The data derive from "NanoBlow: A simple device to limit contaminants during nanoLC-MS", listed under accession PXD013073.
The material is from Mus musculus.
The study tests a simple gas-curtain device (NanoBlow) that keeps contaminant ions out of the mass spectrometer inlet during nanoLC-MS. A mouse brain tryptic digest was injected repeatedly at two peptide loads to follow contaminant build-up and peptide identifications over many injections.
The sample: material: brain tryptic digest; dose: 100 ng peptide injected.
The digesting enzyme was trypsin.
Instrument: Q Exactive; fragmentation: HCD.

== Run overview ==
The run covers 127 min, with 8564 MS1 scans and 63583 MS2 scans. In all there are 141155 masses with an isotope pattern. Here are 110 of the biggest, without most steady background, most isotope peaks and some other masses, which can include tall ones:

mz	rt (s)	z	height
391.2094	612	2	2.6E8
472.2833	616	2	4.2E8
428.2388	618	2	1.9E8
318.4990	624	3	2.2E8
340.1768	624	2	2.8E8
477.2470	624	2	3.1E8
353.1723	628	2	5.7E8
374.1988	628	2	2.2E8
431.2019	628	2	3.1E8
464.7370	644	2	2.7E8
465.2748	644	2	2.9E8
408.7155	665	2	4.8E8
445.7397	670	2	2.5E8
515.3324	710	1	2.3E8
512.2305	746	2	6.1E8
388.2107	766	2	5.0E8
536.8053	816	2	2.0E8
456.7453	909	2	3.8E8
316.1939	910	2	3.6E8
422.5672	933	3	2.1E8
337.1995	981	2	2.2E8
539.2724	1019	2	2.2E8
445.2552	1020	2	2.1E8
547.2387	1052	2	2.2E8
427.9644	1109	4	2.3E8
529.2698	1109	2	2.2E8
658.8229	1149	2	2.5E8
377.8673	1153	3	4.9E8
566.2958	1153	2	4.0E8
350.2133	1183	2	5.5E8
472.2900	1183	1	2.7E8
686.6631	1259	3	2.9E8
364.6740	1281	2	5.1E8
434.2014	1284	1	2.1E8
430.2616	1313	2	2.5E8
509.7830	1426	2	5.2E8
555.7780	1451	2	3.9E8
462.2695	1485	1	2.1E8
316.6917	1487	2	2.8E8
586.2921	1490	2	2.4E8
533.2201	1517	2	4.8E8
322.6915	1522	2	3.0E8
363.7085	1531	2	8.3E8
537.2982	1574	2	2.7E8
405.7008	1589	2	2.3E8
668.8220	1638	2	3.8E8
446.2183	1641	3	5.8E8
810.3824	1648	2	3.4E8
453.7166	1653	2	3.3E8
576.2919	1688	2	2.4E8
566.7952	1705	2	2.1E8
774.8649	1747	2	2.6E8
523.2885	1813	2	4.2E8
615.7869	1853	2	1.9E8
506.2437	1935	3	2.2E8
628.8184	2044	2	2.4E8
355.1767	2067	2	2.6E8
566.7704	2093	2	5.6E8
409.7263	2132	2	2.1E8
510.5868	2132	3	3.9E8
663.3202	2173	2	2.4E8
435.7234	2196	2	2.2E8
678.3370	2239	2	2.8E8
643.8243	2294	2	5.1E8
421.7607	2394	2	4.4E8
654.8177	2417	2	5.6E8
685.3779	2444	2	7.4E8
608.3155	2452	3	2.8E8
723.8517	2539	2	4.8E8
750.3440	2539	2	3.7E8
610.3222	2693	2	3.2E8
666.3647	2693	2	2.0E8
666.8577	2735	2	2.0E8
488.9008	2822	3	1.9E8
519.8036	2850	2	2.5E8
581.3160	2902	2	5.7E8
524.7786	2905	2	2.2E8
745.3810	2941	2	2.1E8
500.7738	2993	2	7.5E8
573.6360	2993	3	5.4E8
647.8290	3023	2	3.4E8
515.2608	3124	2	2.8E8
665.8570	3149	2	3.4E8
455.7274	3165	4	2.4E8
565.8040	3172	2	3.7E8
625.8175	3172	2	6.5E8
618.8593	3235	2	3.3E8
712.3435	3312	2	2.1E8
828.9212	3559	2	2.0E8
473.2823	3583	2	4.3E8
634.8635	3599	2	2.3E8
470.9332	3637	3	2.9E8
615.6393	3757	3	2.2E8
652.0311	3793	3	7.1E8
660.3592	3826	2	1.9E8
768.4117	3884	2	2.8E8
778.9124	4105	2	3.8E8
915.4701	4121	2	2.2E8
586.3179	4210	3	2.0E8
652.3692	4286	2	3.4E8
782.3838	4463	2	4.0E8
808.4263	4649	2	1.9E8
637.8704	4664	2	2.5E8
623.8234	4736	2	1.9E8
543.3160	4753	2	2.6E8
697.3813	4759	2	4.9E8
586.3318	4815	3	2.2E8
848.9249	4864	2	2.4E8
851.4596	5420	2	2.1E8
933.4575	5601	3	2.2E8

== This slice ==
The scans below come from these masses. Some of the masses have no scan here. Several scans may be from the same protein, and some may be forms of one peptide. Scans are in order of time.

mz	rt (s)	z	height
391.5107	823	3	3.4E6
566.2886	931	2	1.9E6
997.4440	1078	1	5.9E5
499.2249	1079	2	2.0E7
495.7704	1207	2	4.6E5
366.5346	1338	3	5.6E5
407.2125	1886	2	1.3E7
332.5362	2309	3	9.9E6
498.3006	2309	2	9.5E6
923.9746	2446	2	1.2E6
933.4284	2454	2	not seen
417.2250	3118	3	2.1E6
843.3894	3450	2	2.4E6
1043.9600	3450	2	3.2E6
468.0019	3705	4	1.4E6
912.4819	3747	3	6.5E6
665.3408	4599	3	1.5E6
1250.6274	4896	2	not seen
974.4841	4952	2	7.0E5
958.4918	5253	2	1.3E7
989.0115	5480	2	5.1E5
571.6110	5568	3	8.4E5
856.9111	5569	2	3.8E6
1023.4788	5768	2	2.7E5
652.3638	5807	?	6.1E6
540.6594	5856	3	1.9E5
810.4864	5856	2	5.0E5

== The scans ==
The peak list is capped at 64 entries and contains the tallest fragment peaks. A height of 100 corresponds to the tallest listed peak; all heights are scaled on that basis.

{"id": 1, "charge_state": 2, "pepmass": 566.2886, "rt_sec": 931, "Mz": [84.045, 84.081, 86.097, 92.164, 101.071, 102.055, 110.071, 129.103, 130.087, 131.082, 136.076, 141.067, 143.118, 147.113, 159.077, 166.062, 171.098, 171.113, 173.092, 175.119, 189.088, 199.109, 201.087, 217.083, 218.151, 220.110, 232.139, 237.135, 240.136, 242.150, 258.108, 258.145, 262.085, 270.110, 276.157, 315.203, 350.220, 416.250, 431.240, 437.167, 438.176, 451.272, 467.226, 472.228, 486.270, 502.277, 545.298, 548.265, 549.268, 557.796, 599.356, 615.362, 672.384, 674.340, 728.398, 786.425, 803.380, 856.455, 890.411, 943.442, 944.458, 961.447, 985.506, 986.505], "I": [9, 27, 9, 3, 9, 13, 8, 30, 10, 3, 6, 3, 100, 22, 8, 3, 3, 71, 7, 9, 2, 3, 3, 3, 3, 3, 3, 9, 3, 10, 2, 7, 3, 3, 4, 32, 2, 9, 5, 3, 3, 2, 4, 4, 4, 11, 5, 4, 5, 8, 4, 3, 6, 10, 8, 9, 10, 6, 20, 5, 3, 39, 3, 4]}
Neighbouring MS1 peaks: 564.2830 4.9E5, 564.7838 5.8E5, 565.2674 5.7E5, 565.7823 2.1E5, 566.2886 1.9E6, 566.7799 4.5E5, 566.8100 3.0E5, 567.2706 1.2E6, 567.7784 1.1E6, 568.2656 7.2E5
Peaks accounted for: imm. E-18 at 84.045, imm. K-17 at 84.081, imm. E at 102.055, y1-18 at 129.103, y1-17 at 130.087, int. AS-28 at 131.082, int. AS-18 at 141.067, a2 at 143.118, y1 at 147.113, int. AS at 159.077, b2 at 171.113, int. SE-28 at 189.088, int. TP at 199.109, int. SE at 217.083, y2 at 218.151, int. VAS-18 at 240.136, b3 at 242.150, int. VAS at 258.145, y3 at 315.203, y4 at 416.250, y5 at 545.298, y6 at 674.340, y7 at 803.380, y8 at 890.411, y9-18 at 943.442, y9 at 961.447
Candidate peptides:
1) AVASEEETPAK | very likely, 90%
Likely co-fragmented peptide: AEM(+15.99)NGLAAQGR/2 at m/z 567.27, with y1 at 175.119, b2 at 201.087, y2 at 232.139, y4 at 431.240, y5 at 502.277, y6 at 615.362, y7 at 672.384, y8 at 786.425

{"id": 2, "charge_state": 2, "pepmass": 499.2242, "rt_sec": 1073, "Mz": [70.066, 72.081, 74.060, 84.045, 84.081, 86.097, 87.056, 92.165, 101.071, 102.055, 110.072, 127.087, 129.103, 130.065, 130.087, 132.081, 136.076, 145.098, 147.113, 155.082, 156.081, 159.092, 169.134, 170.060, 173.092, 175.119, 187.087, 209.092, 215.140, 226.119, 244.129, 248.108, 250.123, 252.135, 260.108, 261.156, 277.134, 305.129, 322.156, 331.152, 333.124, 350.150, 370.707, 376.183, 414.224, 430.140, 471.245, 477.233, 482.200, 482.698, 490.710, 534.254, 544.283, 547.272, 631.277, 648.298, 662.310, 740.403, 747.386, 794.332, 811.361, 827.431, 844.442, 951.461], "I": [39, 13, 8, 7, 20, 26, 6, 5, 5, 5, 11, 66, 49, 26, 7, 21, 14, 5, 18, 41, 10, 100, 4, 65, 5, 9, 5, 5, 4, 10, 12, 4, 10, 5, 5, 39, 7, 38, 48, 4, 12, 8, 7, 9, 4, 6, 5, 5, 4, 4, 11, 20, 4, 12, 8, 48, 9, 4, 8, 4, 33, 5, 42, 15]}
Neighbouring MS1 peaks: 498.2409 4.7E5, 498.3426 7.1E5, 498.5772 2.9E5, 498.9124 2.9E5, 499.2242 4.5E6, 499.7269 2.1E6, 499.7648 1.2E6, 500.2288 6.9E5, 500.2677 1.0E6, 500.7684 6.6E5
Peaks accounted for: imm. T at 74.060, imm. K-17 at 84.081, imm. N at 87.056, y1-18 at 129.103, y1-17 at 130.087, imm. Y at 136.076, y1 at 147.113, imm. W at 159.092, y2-17 at 244.129, y2 at 261.156, a2 at 322.156, b2 at 350.150, y3 at 376.183, y4 at 477.233, p-17^2 at 490.710, y5 at 534.254, y6-17 at 631.277, y6 at 648.298, y7-17 at 794.332, y7 at 811.361
Candidate peptides:
1) WYNGTDNK | near certain, 99%
Likely co-fragmented peptide: GPPVTPSSEK/2 at m/z 499.77, with b2 at 155.082, b3 at 252.135, y5 at 547.272, y7 at 747.386, y8 at 844.442

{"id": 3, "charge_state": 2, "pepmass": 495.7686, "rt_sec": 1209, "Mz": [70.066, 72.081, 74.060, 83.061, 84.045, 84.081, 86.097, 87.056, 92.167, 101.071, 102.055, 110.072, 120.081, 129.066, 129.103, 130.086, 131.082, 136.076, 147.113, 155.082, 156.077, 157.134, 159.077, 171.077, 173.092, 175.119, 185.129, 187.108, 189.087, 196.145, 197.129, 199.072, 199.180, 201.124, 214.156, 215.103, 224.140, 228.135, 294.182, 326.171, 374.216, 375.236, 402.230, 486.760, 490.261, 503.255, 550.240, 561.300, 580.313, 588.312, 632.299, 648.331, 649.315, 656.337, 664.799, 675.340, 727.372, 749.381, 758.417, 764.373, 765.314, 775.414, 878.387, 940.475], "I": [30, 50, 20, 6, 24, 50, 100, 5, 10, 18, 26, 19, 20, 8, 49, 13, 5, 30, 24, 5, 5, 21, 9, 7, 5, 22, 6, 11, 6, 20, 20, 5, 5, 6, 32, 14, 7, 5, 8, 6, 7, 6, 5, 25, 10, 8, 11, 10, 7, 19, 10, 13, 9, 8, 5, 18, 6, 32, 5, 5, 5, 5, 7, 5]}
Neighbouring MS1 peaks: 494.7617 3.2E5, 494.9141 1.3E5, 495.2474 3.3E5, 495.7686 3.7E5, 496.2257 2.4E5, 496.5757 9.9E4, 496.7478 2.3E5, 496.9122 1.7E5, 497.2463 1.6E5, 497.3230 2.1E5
Peaks accounted for: imm. V at 72.081, imm. T at 74.060, imm. Q-17 at 84.045, imm. L/I at 86.097, a1 at 101.071, y1 at 175.119, a2 at 214.156, b2-18 at 224.140, b3-17 at 326.171, y3 at 375.236, p-18^2 at 486.760, y4 at 490.261, y5 at 561.300, y6 at 648.331, y7 at 749.381
Candidate peptides:
1) QITSADTVR | near certain, 99%

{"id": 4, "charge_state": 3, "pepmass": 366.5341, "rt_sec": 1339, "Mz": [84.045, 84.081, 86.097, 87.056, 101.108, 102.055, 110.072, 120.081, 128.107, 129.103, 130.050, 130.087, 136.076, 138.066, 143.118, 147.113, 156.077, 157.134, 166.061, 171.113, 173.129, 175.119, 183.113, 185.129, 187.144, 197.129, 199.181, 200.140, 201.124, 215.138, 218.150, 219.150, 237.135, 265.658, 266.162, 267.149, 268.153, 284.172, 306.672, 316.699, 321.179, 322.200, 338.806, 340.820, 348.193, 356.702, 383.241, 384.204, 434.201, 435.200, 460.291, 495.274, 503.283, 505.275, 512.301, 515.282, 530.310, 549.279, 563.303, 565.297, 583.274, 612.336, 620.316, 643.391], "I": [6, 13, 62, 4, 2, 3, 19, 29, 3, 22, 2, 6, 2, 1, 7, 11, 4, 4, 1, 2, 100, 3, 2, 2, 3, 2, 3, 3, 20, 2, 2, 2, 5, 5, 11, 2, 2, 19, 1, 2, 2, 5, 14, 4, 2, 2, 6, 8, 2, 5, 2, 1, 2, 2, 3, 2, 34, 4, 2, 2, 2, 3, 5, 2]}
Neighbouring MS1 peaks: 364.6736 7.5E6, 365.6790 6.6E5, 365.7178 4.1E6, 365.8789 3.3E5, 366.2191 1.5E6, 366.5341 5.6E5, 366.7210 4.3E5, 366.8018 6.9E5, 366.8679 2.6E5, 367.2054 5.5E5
Peaks accounted for: imm. E-18 at 84.045, imm. K-17 at 84.081, imm. L/I at 86.097, imm. K at 101.108, a1 at 102.055, y1-18 at 129.103, y1-17 at 130.087, y1 at 147.113, y2-18 at 200.140, y2-17 at 201.124, y2 at 218.150, y6^2 at 306.672, y5 at 515.282, b5-18 at 565.297, y6 at 612.336
Candidate peptides:
1) EDIKPPAEAK | very likely, 90%

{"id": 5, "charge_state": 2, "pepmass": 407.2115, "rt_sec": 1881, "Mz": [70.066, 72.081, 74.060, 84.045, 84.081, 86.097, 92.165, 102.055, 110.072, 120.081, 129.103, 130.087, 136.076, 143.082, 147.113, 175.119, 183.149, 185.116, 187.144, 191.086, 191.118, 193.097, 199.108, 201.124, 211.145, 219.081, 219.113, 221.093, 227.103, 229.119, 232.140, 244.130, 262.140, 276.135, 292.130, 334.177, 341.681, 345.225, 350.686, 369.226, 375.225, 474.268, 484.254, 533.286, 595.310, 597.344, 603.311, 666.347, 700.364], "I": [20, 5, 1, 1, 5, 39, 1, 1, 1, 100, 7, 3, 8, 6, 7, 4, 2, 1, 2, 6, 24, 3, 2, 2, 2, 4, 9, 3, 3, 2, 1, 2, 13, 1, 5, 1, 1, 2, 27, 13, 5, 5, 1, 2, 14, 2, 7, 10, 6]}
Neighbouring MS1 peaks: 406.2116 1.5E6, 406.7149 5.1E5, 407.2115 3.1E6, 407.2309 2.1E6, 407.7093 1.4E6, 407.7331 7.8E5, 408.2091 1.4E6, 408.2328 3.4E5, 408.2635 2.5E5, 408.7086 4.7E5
Peaks accounted for: imm. K-17 at 84.081, imm. L/I at 86.097, imm. F at 120.081, y1-18 at 129.103, y1-17 at 130.087, imm. Y at 136.076, y1 at 147.113, a2 at 191.118, int. GY-28 at 193.097, int. ID-28 at 201.124, b2 at 219.113, int. GY at 221.093, int. ID at 229.119, y2-18 at 244.130, y2 at 262.140, b3 at 276.135, int. AGY at 292.130, int. GYI at 334.177, y3 at 375.225, y5 at 595.310, y6 at 666.347
Candidate peptides:
1) FAGYIDK | near certain, 99%

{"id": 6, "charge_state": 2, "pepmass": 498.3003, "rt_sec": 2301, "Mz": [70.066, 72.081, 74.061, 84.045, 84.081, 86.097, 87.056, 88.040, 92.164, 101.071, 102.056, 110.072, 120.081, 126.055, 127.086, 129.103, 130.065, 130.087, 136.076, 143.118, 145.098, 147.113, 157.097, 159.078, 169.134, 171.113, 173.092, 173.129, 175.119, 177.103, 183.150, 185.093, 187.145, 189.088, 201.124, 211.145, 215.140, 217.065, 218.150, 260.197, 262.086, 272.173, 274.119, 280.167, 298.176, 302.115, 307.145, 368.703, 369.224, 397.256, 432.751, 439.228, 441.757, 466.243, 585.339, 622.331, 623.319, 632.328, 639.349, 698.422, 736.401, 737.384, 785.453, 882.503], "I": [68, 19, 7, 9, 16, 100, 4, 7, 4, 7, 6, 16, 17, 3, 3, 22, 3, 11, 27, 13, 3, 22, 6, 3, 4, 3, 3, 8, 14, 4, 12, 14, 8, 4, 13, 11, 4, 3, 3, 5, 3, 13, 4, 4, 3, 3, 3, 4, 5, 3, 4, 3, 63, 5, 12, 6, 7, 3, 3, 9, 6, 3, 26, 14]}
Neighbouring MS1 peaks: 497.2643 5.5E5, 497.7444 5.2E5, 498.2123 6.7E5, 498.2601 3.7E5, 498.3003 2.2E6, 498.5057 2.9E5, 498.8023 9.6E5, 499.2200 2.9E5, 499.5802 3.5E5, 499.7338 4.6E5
Peaks accounted for: imm. P at 70.066, imm. T at 74.061, imm. K-17 at 84.081, imm. L/I at 86.097, imm. H at 110.072, y1-18 at 129.103, y1-17 at 130.087, y1 at 147.113, int. PS-28 at 157.097, int. SI-28 at 173.129, a2 at 183.150, int. PS at 185.093, int. ST at 189.088, int. SI at 201.124, b2 at 211.145, y2 at 260.197, b3-18 at 280.167, b3 at 298.176, b7^2 at 368.703, y3 at 397.256, y8-18^2 at 432.751, int. ISTH at 439.228, y8^2 at 441.757, y5 at 585.339, int. PSISTH at 623.319, y6 at 698.422, b7 at 736.401, y7 at 785.453, y8 at 882.503
Candidate peptides:
1) IPSISTHIK | near certain, 99%

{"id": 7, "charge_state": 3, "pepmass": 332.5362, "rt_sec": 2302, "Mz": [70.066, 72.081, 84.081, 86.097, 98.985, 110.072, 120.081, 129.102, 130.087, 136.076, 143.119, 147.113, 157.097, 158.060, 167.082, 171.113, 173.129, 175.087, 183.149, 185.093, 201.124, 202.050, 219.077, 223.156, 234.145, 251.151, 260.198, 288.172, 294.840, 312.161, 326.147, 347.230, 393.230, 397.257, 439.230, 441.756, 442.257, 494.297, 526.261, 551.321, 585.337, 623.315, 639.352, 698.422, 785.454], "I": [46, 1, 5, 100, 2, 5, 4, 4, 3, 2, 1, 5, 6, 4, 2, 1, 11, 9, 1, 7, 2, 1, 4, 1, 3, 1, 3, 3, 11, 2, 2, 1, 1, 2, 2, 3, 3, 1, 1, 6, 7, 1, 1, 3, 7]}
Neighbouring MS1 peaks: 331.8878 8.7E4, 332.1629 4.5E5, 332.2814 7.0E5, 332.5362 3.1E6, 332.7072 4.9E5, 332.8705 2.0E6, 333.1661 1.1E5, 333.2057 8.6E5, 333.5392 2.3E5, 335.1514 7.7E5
The same neutral mass as scan 6, in a different charge state and at about the same time. The peaks in common include scan 6's y1, y2, y3, y5, y6, y7 and y8^2.
Peaks accounted for: imm. P at 70.066, imm. K-17 at 84.081, imm. L/I at 86.097, imm. H at 110.072, y1-18 at 129.102, y1-17 at 130.087, y1 at 147.113, int. PS-28 at 157.097, int. PS-18 at 167.082, int. SI-28 at 173.129, a2 at 183.149, int. PS at 185.093, int. SI at 201.124, int. HI-28 at 223.156, int. HI at 251.151, y2 at 260.198, y8^3 at 294.840, int. STH at 326.147, y7^2 at 393.230, y3 at 397.257, int. ISTH at 439.230, y8^2 at 441.756, y8^2 13C at 442.257, y5 at 585.337, int. PSISTH at 623.315, y6 at 698.422, y7 at 785.454
Candidate peptides:
1) IPSISTHIK | near certain, 99%

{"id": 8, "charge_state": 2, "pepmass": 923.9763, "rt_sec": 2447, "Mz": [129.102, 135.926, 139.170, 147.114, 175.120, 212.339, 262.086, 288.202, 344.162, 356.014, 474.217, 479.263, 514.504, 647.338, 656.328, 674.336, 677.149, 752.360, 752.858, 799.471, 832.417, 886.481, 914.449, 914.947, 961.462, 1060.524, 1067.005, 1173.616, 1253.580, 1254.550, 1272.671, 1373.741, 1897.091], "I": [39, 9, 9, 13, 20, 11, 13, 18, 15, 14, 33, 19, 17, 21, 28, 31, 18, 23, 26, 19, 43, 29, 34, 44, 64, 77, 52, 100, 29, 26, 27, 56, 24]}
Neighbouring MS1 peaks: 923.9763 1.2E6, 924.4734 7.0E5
Peaks accounted for: y1 at 175.120, y2 at 288.202, b4 at 474.217, y5 at 647.338, b6-18 at 656.328, b6 at 674.336, y7 at 832.417, b8 at 886.481, y8 at 961.462, y9 at 1060.524, y10 at 1173.616, y11 at 1272.671, y12 at 1373.741
Candidate peptides:
1) SEKETVIVEGQTEEIR | near certain, 99%

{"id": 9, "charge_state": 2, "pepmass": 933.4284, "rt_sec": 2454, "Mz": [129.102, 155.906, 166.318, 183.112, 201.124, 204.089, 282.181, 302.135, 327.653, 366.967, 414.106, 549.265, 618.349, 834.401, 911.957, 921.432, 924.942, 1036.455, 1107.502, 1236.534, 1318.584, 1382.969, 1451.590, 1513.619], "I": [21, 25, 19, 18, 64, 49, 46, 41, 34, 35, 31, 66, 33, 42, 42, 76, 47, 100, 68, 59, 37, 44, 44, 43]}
Peaks accounted for: b2-18 at 183.112, b2 at 201.124, b3-18 at 282.181, int. SVD at 302.135, y5 at 549.265, y8 at 834.401, y9 at 921.432, y10 at 1036.455, y11 at 1107.502, y12 at 1236.534
Candidate peptides:
1) LSVDSQEADSGLDSGTER | very likely, 90%

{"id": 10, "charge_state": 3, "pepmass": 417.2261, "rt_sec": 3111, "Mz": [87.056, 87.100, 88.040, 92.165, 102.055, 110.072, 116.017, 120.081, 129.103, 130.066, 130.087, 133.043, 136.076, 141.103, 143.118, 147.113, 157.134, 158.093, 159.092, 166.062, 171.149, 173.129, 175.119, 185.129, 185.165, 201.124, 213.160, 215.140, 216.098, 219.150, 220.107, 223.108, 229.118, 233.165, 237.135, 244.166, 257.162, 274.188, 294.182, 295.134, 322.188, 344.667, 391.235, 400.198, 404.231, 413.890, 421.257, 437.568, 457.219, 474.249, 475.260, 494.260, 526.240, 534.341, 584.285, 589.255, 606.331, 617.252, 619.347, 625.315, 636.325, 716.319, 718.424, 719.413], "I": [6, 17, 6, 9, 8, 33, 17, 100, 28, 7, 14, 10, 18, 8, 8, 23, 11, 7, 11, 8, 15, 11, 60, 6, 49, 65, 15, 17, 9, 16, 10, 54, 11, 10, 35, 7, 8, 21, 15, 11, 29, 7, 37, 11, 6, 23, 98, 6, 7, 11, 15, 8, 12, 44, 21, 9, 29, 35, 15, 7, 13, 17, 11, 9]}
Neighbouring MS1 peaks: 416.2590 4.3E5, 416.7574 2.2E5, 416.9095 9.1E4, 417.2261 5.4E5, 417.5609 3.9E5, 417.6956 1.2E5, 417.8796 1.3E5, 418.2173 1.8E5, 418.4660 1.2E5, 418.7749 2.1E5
Peaks accounted for: imm. H at 110.072, imm. F at 120.081, imm. C(cam) at 133.043, imm. Y at 136.076, y1-17 at 158.093, y1 at 175.119, int. VI-28 at 185.165, int. VI at 213.160, b4-18^2 at 220.107, b2 at 237.135, y2-17 at 257.162, y2 at 274.188, b3 at 400.198, y3-17 at 404.231, y3 at 421.257, b4 at 457.219, y4 at 534.341, a5 at 589.255, b5 at 617.252, b6 at 716.319
Candidate peptides:
1) VHYGC(+57.02)VIFVR | near certain, 99%

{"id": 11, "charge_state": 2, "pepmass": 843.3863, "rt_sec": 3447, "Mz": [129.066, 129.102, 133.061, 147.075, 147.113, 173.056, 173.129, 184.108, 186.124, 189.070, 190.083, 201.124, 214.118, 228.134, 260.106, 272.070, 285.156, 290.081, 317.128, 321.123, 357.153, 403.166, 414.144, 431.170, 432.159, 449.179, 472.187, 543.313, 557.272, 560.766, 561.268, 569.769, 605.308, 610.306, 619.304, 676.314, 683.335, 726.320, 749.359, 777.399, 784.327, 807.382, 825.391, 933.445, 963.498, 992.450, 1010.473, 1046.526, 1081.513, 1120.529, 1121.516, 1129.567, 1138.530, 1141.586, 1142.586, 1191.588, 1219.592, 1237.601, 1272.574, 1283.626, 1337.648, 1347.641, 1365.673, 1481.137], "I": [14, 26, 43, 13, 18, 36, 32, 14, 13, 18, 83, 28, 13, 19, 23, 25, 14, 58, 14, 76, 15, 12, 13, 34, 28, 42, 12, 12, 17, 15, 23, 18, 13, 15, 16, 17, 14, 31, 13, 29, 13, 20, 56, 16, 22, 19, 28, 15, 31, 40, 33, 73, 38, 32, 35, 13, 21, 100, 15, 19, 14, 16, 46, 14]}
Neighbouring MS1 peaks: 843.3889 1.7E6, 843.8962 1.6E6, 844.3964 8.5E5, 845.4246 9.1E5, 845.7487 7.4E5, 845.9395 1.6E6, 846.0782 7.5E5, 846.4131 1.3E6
Peaks accounted for: -
Candidate peptides: unknown

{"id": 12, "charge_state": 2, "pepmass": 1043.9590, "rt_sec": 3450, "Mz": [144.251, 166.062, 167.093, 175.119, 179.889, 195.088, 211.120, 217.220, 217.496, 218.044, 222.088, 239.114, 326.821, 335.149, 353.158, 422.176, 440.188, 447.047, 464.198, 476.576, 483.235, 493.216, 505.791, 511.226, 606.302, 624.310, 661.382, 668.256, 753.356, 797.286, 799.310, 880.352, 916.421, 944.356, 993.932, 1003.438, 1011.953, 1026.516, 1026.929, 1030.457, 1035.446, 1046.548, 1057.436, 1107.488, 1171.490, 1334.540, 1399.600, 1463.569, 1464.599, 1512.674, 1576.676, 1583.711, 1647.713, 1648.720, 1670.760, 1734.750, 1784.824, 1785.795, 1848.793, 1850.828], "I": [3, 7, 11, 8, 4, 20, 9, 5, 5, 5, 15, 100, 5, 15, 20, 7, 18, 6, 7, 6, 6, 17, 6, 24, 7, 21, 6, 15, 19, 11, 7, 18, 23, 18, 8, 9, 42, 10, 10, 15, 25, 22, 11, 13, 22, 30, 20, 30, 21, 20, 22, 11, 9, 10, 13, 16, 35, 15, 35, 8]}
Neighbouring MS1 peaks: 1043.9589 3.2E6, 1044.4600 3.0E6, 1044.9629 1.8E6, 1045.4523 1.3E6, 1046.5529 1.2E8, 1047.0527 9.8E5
Peaks accounted for: y1 at 175.119, a2 at 211.120, b2 at 239.114, y2 at 335.149, b3 at 353.158, b4-18 at 422.176, b4 at 440.188, y3 at 464.198, b5-18 at 493.216, b5 at 511.226, b6-18 at 606.302, b6 at 624.310, y5 at 668.256, b7 at 753.356, y6 at 797.286, b8 at 916.421, y7 at 944.356, p-64^2 at 1011.953, b9 at 1030.457, p-17^2 at 1035.446, y8 at 1057.436, y9-64 at 1107.488, y9 at 1171.490, y10 at 1334.540, y11-64 at 1399.600, y12-64 at 1512.674, y12 at 1576.676, y13-64 at 1583.711, y13 at 1647.713, y13 13C at 1648.720, y14 at 1734.750, y15 at 1848.793
Candidate peptides:
1) THNSALEYNIFEGM(+15.99)EC(+57.02)R | near certain, 99%

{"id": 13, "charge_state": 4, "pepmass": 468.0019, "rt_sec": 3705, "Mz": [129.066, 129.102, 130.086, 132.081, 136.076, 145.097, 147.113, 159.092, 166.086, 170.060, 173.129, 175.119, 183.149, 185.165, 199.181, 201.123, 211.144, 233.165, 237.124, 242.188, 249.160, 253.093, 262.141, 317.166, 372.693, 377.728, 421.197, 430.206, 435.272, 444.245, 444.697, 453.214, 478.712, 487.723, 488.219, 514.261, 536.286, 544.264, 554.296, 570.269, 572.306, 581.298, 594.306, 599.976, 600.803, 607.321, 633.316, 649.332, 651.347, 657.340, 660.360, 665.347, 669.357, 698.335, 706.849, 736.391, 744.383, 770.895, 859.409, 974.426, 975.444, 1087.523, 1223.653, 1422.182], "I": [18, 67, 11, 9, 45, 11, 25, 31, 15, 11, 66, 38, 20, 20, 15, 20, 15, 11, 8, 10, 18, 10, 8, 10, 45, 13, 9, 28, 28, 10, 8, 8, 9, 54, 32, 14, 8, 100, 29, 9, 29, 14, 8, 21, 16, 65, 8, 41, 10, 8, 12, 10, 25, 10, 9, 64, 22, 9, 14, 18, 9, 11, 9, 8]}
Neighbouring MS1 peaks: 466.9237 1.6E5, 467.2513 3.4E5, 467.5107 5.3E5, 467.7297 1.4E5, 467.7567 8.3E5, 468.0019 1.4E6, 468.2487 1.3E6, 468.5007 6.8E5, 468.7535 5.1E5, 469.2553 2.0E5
Peaks accounted for: b2 at 129.066, int. SL-28 at 173.129, y1 at 175.119, int. PL-28 at 183.149, int. SL at 201.123, int. PL at 211.144, int. LK at 242.188, int. DH at 253.093, y6^2 at 372.693, y7-18^2 at 421.197, y7^2 at 430.206, y3 at 435.272, int. SLKD at 444.245, y8-18^2 at 478.712, y8^2 at 487.723, y13^3 at 514.261, y9^2 at 544.264, b6-18 at 554.296, b6 at 572.306, y16^3 at 599.976, y10^2 at 600.803, y5 at 607.321, y11^2 at 649.332, b7-18 at 651.347, b7 at 669.357, y12-17^2 at 698.335, y12^2 at 706.849, y6 at 744.383, y13^2 at 770.895, y7 at 859.409, y8 at 974.426, y9 at 1087.523
Candidate peptides:
1) AGSLKDPLLDDHGDFIR | very likely, 90%

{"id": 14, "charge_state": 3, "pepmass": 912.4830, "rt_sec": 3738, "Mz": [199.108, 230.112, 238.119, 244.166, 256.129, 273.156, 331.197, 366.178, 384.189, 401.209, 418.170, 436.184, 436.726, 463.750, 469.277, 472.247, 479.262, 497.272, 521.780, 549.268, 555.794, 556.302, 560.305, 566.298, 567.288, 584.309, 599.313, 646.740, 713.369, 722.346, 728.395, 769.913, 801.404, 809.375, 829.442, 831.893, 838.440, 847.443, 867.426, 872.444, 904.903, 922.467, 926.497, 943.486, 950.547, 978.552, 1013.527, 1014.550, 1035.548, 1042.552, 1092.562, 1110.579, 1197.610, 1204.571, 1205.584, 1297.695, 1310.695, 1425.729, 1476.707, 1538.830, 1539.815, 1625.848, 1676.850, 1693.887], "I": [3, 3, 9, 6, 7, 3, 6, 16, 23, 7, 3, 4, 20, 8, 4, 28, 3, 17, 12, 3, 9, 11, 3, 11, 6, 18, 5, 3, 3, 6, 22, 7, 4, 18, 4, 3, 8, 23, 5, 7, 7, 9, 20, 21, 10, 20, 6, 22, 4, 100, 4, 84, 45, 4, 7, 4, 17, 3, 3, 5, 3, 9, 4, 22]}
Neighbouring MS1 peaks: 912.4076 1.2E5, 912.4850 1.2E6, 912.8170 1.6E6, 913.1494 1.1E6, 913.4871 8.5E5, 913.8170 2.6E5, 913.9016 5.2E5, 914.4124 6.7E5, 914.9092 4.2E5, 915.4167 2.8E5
Peaks accounted for: -
Candidate peptides: no confident match

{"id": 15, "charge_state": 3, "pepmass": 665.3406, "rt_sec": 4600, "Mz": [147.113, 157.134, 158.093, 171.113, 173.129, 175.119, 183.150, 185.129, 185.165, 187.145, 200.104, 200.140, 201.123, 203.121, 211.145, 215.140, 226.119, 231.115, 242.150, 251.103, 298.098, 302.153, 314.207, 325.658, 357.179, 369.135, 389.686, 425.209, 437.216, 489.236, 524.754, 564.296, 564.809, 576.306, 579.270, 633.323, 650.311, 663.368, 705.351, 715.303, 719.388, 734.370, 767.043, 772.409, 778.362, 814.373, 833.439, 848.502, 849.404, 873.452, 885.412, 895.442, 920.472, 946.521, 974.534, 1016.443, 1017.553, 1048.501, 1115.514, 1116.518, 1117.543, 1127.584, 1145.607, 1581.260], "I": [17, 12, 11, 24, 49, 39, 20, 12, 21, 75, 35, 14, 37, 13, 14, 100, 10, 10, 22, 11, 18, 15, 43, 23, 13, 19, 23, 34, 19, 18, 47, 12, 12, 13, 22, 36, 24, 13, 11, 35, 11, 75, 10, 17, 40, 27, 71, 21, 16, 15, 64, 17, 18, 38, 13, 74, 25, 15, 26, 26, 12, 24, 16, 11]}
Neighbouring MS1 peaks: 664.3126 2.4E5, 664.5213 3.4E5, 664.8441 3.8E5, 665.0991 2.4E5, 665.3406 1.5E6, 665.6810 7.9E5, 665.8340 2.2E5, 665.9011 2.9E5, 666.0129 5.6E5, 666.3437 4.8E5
Peaks accounted for: y1-17 at 158.093, y1 at 175.119, b2 at 298.098, int. LVT at 314.207, b6^2 at 325.658, b3 at 369.135, b7^2 at 389.686, b8^2 at 425.209, b9^2 at 489.236, b10^2 at 524.754, b5 at 579.270, y5 at 633.323, b6 at 650.311, y6 at 734.370, b7 at 778.362, y7 at 833.439, b8 at 849.404, y8 at 946.521, y9 at 1017.553, b10 at 1048.501, y10 at 1145.607
Candidate peptides:
1) C(+57.02)HAPLAQAQALVTSELER | near certain, 99%

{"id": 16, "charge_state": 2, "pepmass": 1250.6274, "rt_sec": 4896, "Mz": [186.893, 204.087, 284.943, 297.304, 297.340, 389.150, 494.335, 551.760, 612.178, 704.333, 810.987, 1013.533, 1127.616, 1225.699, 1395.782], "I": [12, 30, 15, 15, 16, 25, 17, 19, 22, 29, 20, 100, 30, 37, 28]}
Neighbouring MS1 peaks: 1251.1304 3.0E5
Peaks accounted for: b3 at 389.150, y7 at 704.333, y10 at 1013.533, y12 at 1225.699, y14 at 1395.782
Candidate peptides:
1) VEC(+57.02)VGSEGASEGIVLPLVSSNSGPR | toss-up, 60%

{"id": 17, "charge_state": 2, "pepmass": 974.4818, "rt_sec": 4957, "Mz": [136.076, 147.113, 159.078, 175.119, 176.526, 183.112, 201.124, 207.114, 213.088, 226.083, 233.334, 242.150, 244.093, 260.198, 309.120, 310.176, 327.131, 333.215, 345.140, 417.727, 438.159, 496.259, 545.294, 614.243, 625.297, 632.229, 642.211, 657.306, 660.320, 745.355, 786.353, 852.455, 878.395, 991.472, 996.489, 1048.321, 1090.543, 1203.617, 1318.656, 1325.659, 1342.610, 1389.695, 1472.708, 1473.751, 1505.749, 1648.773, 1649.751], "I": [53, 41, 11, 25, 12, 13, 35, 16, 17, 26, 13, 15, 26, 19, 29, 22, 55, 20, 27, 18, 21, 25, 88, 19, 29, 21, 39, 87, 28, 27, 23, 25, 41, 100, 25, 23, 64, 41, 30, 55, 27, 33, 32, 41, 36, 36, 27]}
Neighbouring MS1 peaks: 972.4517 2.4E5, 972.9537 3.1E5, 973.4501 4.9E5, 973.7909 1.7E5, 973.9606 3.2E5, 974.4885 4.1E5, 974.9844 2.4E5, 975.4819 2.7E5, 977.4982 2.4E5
Peaks accounted for: y1 at 147.113, b2-18 at 183.112, b2 at 201.124, y3 at 333.215, y5 at 545.294, y6 at 660.320, y7 at 878.395, y8 at 991.472, y9 at 1090.543, y10 at 1203.617, y11 at 1318.656, y12 at 1389.695, y15 at 1648.773
Candidate peptides:
1) ISVGSDADLVIW(+31.99)DPDSVK | very likely, 90%

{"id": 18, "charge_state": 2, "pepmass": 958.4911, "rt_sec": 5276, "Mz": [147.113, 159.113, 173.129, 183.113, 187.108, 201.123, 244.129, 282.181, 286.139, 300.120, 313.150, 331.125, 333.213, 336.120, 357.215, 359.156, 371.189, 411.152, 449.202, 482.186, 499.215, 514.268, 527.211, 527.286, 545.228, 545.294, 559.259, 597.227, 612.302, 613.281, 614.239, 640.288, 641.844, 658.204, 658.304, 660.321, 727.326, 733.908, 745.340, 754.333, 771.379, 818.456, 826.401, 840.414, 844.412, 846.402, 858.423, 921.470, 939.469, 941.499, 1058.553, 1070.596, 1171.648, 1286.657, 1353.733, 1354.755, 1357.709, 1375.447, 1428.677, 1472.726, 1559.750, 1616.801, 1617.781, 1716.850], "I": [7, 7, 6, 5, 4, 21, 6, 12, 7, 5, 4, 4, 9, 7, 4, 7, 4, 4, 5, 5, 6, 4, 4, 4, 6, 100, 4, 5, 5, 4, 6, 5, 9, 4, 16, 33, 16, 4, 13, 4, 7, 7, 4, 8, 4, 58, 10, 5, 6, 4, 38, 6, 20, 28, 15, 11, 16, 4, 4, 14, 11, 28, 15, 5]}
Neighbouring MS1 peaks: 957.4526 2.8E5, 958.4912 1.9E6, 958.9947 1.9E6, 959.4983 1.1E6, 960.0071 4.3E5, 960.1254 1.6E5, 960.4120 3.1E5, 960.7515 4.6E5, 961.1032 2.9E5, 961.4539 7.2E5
Compared with scan 17, the neutral mass is about 31.98 Da lighter. The peaks in common include that scan's b2, y1, y3, y5 and y6. Shifted by that mass: scan 17's y7 to 846.402, y9 to 1058.553, y10 to 1171.648, y11 to 1286.657, y12 to 1357.709.
Peaks accounted for: y1 at 147.113, int. SV-28 at 159.113, a2 at 173.129, b2-18 at 183.113, int. SV at 187.108, b2 at 201.123, int. SVG at 244.129, b3-18 at 282.181, int. PDS at 300.120, int. GSDA at 331.125, y3 at 333.213, b4 at 357.215, int. VGSD at 359.156, int. VIWD at 514.268, y5-18 at 527.286, y5 at 545.294, b7-18 at 612.302, y6 at 660.321, b8-18 at 727.326, b8 at 745.340, y14-18^2 at 771.379, b9-18 at 840.414, y7 at 846.402, b9 at 858.423, b10-18 at 939.469, y9 at 1058.553, y10 at 1171.648, y11 at 1286.657, y12 at 1357.709, y13 at 1472.726, y14 at 1559.750, y15 at 1616.801
Candidate peptides:
1) ISVGSDADLVIWDPDSVK | near certain, 99%

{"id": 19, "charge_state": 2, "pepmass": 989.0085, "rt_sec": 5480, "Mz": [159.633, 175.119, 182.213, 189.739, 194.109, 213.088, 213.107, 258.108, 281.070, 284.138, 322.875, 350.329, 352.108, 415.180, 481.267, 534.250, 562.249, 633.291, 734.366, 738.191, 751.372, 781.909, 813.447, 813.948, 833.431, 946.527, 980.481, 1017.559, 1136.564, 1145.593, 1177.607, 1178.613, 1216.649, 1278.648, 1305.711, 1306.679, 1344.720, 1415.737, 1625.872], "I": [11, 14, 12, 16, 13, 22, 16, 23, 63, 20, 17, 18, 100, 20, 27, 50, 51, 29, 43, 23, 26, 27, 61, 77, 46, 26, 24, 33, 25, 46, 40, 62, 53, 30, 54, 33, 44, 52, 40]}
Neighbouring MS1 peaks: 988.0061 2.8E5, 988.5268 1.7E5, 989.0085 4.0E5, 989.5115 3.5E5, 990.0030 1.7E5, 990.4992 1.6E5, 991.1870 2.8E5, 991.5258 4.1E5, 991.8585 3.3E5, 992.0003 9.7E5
Compared with scan 15, this peptide measures about 17.00 Da lighter. Recurring here: scan 15's y1, y6, y7, y8 and y9.
Peaks accounted for: y1 at 175.119, b2 at 281.070, b3 at 352.108, a5 at 534.250, b5 at 562.249, b6 at 633.291, y6 at 734.366, y15^2 at 813.447, y15^2 13C at 813.948, y7 at 833.431, y8 at 946.527, p-17^2 at 980.481, y9 at 1017.559, y11 at 1216.649, y12 at 1344.720, y13 at 1415.737, y15 at 1625.872
Candidate peptides:
1) C(+39.99)HAPLAQAQALVTSELER | likely, 75%

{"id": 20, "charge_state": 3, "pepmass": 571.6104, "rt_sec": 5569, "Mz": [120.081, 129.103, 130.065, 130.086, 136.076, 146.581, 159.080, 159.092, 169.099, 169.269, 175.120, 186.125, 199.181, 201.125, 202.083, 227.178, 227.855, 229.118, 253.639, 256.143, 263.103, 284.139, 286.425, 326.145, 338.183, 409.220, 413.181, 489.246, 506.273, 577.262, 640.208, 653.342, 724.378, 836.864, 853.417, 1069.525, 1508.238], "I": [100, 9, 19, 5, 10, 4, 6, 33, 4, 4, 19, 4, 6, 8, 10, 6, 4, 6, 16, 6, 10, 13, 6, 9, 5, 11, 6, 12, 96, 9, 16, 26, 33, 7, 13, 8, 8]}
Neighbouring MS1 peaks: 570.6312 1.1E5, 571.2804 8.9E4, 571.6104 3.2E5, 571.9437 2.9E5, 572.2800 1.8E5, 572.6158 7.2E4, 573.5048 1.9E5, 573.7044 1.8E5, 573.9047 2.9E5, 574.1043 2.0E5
Peaks accounted for: imm. F at 120.081, imm. Y at 136.076, imm. W at 159.092, int. PA at 169.099, y1 at 175.120, int. DL-28 at 201.125, int. NS at 202.083, int. DL at 229.118, y4^2 at 253.639, int. PW-28 at 256.143, b2 at 263.103, int. PW at 284.139, y2 at 338.183, y3 at 409.220, int. PWE at 413.181, y4-17 at 489.246, y4 at 506.273, b5 at 577.262, y5 at 653.342, y6 at 724.378, y7 at 853.417
Candidate peptides:
1) FDLNSPWEAFPAYR | near certain, 99%

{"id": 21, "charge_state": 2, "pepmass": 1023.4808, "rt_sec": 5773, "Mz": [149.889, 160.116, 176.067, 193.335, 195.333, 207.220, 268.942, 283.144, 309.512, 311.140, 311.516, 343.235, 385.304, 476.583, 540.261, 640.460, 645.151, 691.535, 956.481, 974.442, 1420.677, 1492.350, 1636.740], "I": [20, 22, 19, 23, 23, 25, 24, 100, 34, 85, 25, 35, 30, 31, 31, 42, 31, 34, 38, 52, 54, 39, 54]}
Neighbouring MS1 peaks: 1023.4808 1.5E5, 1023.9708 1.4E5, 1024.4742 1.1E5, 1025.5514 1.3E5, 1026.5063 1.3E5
Peaks accounted for: a2 at 283.144, b2 at 311.140, y8 at 974.442, y12 at 1420.677, y14 at 1636.740
Candidate peptides:
1) YFVSEGFELFC(+57.02)AQSFSK | very likely, 90%

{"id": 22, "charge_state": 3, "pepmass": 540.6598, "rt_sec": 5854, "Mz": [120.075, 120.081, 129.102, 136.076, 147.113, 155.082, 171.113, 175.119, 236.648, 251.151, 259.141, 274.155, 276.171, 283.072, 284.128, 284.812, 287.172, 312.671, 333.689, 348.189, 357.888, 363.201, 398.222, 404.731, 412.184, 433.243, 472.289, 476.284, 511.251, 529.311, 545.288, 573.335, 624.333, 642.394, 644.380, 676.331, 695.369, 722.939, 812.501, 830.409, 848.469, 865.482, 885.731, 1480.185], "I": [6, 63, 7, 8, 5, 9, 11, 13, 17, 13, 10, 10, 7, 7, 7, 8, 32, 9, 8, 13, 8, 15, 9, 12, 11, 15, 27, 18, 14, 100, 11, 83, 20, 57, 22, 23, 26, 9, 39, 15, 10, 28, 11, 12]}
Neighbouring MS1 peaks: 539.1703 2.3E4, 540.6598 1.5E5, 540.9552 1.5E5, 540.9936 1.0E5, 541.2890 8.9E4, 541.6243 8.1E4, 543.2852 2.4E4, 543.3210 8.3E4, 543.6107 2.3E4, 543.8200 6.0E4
Peaks accounted for: int. GP at 155.082, int. AV at 171.113, y1 at 175.119, y4^2 at 236.648, y2-17 at 259.141, y2 at 276.171, b3 at 284.128, b5 at 412.184, y4 at 472.289, b6 at 511.251, y5 at 529.311, b7 at 624.333, y6 at 642.394, b8 at 695.369, y8 at 812.501, b10 at 865.482
Candidate peptides:
1) PEGGAVLALGLLGPVTR | near certain, 99%

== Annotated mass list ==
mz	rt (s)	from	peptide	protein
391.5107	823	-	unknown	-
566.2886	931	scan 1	AVASEEETPAK	Nefh
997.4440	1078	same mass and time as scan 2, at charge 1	WYNGTDNK	Got1
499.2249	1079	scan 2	WYNGTDNK	Got1
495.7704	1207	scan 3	QITSADTVR	Eml2
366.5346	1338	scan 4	EDIKPPAEAK	Nefh
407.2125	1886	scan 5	FAGYIDK	Nefh
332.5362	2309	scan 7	IPSISTHIK	Nefh
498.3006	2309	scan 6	IPSISTHIK	Nefh
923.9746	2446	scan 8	SEKETVIVEGQTEEIR	Nefh
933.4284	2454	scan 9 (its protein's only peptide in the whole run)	LSVDSQEADSGLDSGTER	Arhgef11 (rests on one peptide)
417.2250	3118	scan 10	VHYGC(+57.02)VIFVR	Slc17a7 (or a close relative)
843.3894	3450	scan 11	unknown	-
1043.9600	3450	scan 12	THNSALEYNIFEGM(+15.99)EC(+57.02)R	Dpysl2
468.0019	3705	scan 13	AGSLKDPLLDDHGDFIR	Myo6
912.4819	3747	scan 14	unknown	-
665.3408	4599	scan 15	C(+57.02)HAPLAQAQALVTSELER	Fam136a
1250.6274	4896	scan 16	VEC(+57.02)VGSEGASEGIVLPLVSSNSGPR (uncertain)	Icam5, if the peptide is right
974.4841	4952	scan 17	ISVGSDADLVIW(+31.99)DPDSVK	Dpysl2
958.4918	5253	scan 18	ISVGSDADLVIWDPDSVK	Dpysl2
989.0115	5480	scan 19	C(+39.99)HAPLAQAQALVTSELER (uncertain)	Fam136a, if the peptide is right
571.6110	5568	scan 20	FDLNSPWEAFPAYR	Ndufs3
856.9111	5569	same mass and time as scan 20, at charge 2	FDLNSPWEAFPAYR	Ndufs3
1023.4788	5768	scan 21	YFVSEGFELFC(+57.02)AQSFSK	Got1
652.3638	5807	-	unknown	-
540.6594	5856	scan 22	PEGGAVLALGLLGPVTR	Icam5
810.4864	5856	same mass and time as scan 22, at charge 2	PEGGAVLALGLLGPVTR	Icam5

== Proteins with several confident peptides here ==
- Scans 1, 4, 5, 6, 7 and 8: 5 peptides of Neurofilament heavy polypeptide (Nefh, P19246). These scans cover residues 106-112, 427-435, 448-463, 799-808 and 962-972 of its 1090 residues.
- Scans 2 and 21: 2 peptides of Aspartate aminotransferase, cytoplasmic (Got1, P05201). These scans cover residues 123-130 and 243-259 of its 413 residues.
- Scans 12, 17 and 18: 2 peptides of Dihydropyrimidinase-related protein 2 (Dpysl2, O08553). These scans cover residues 401-418 and 424-440 of its 572 residues.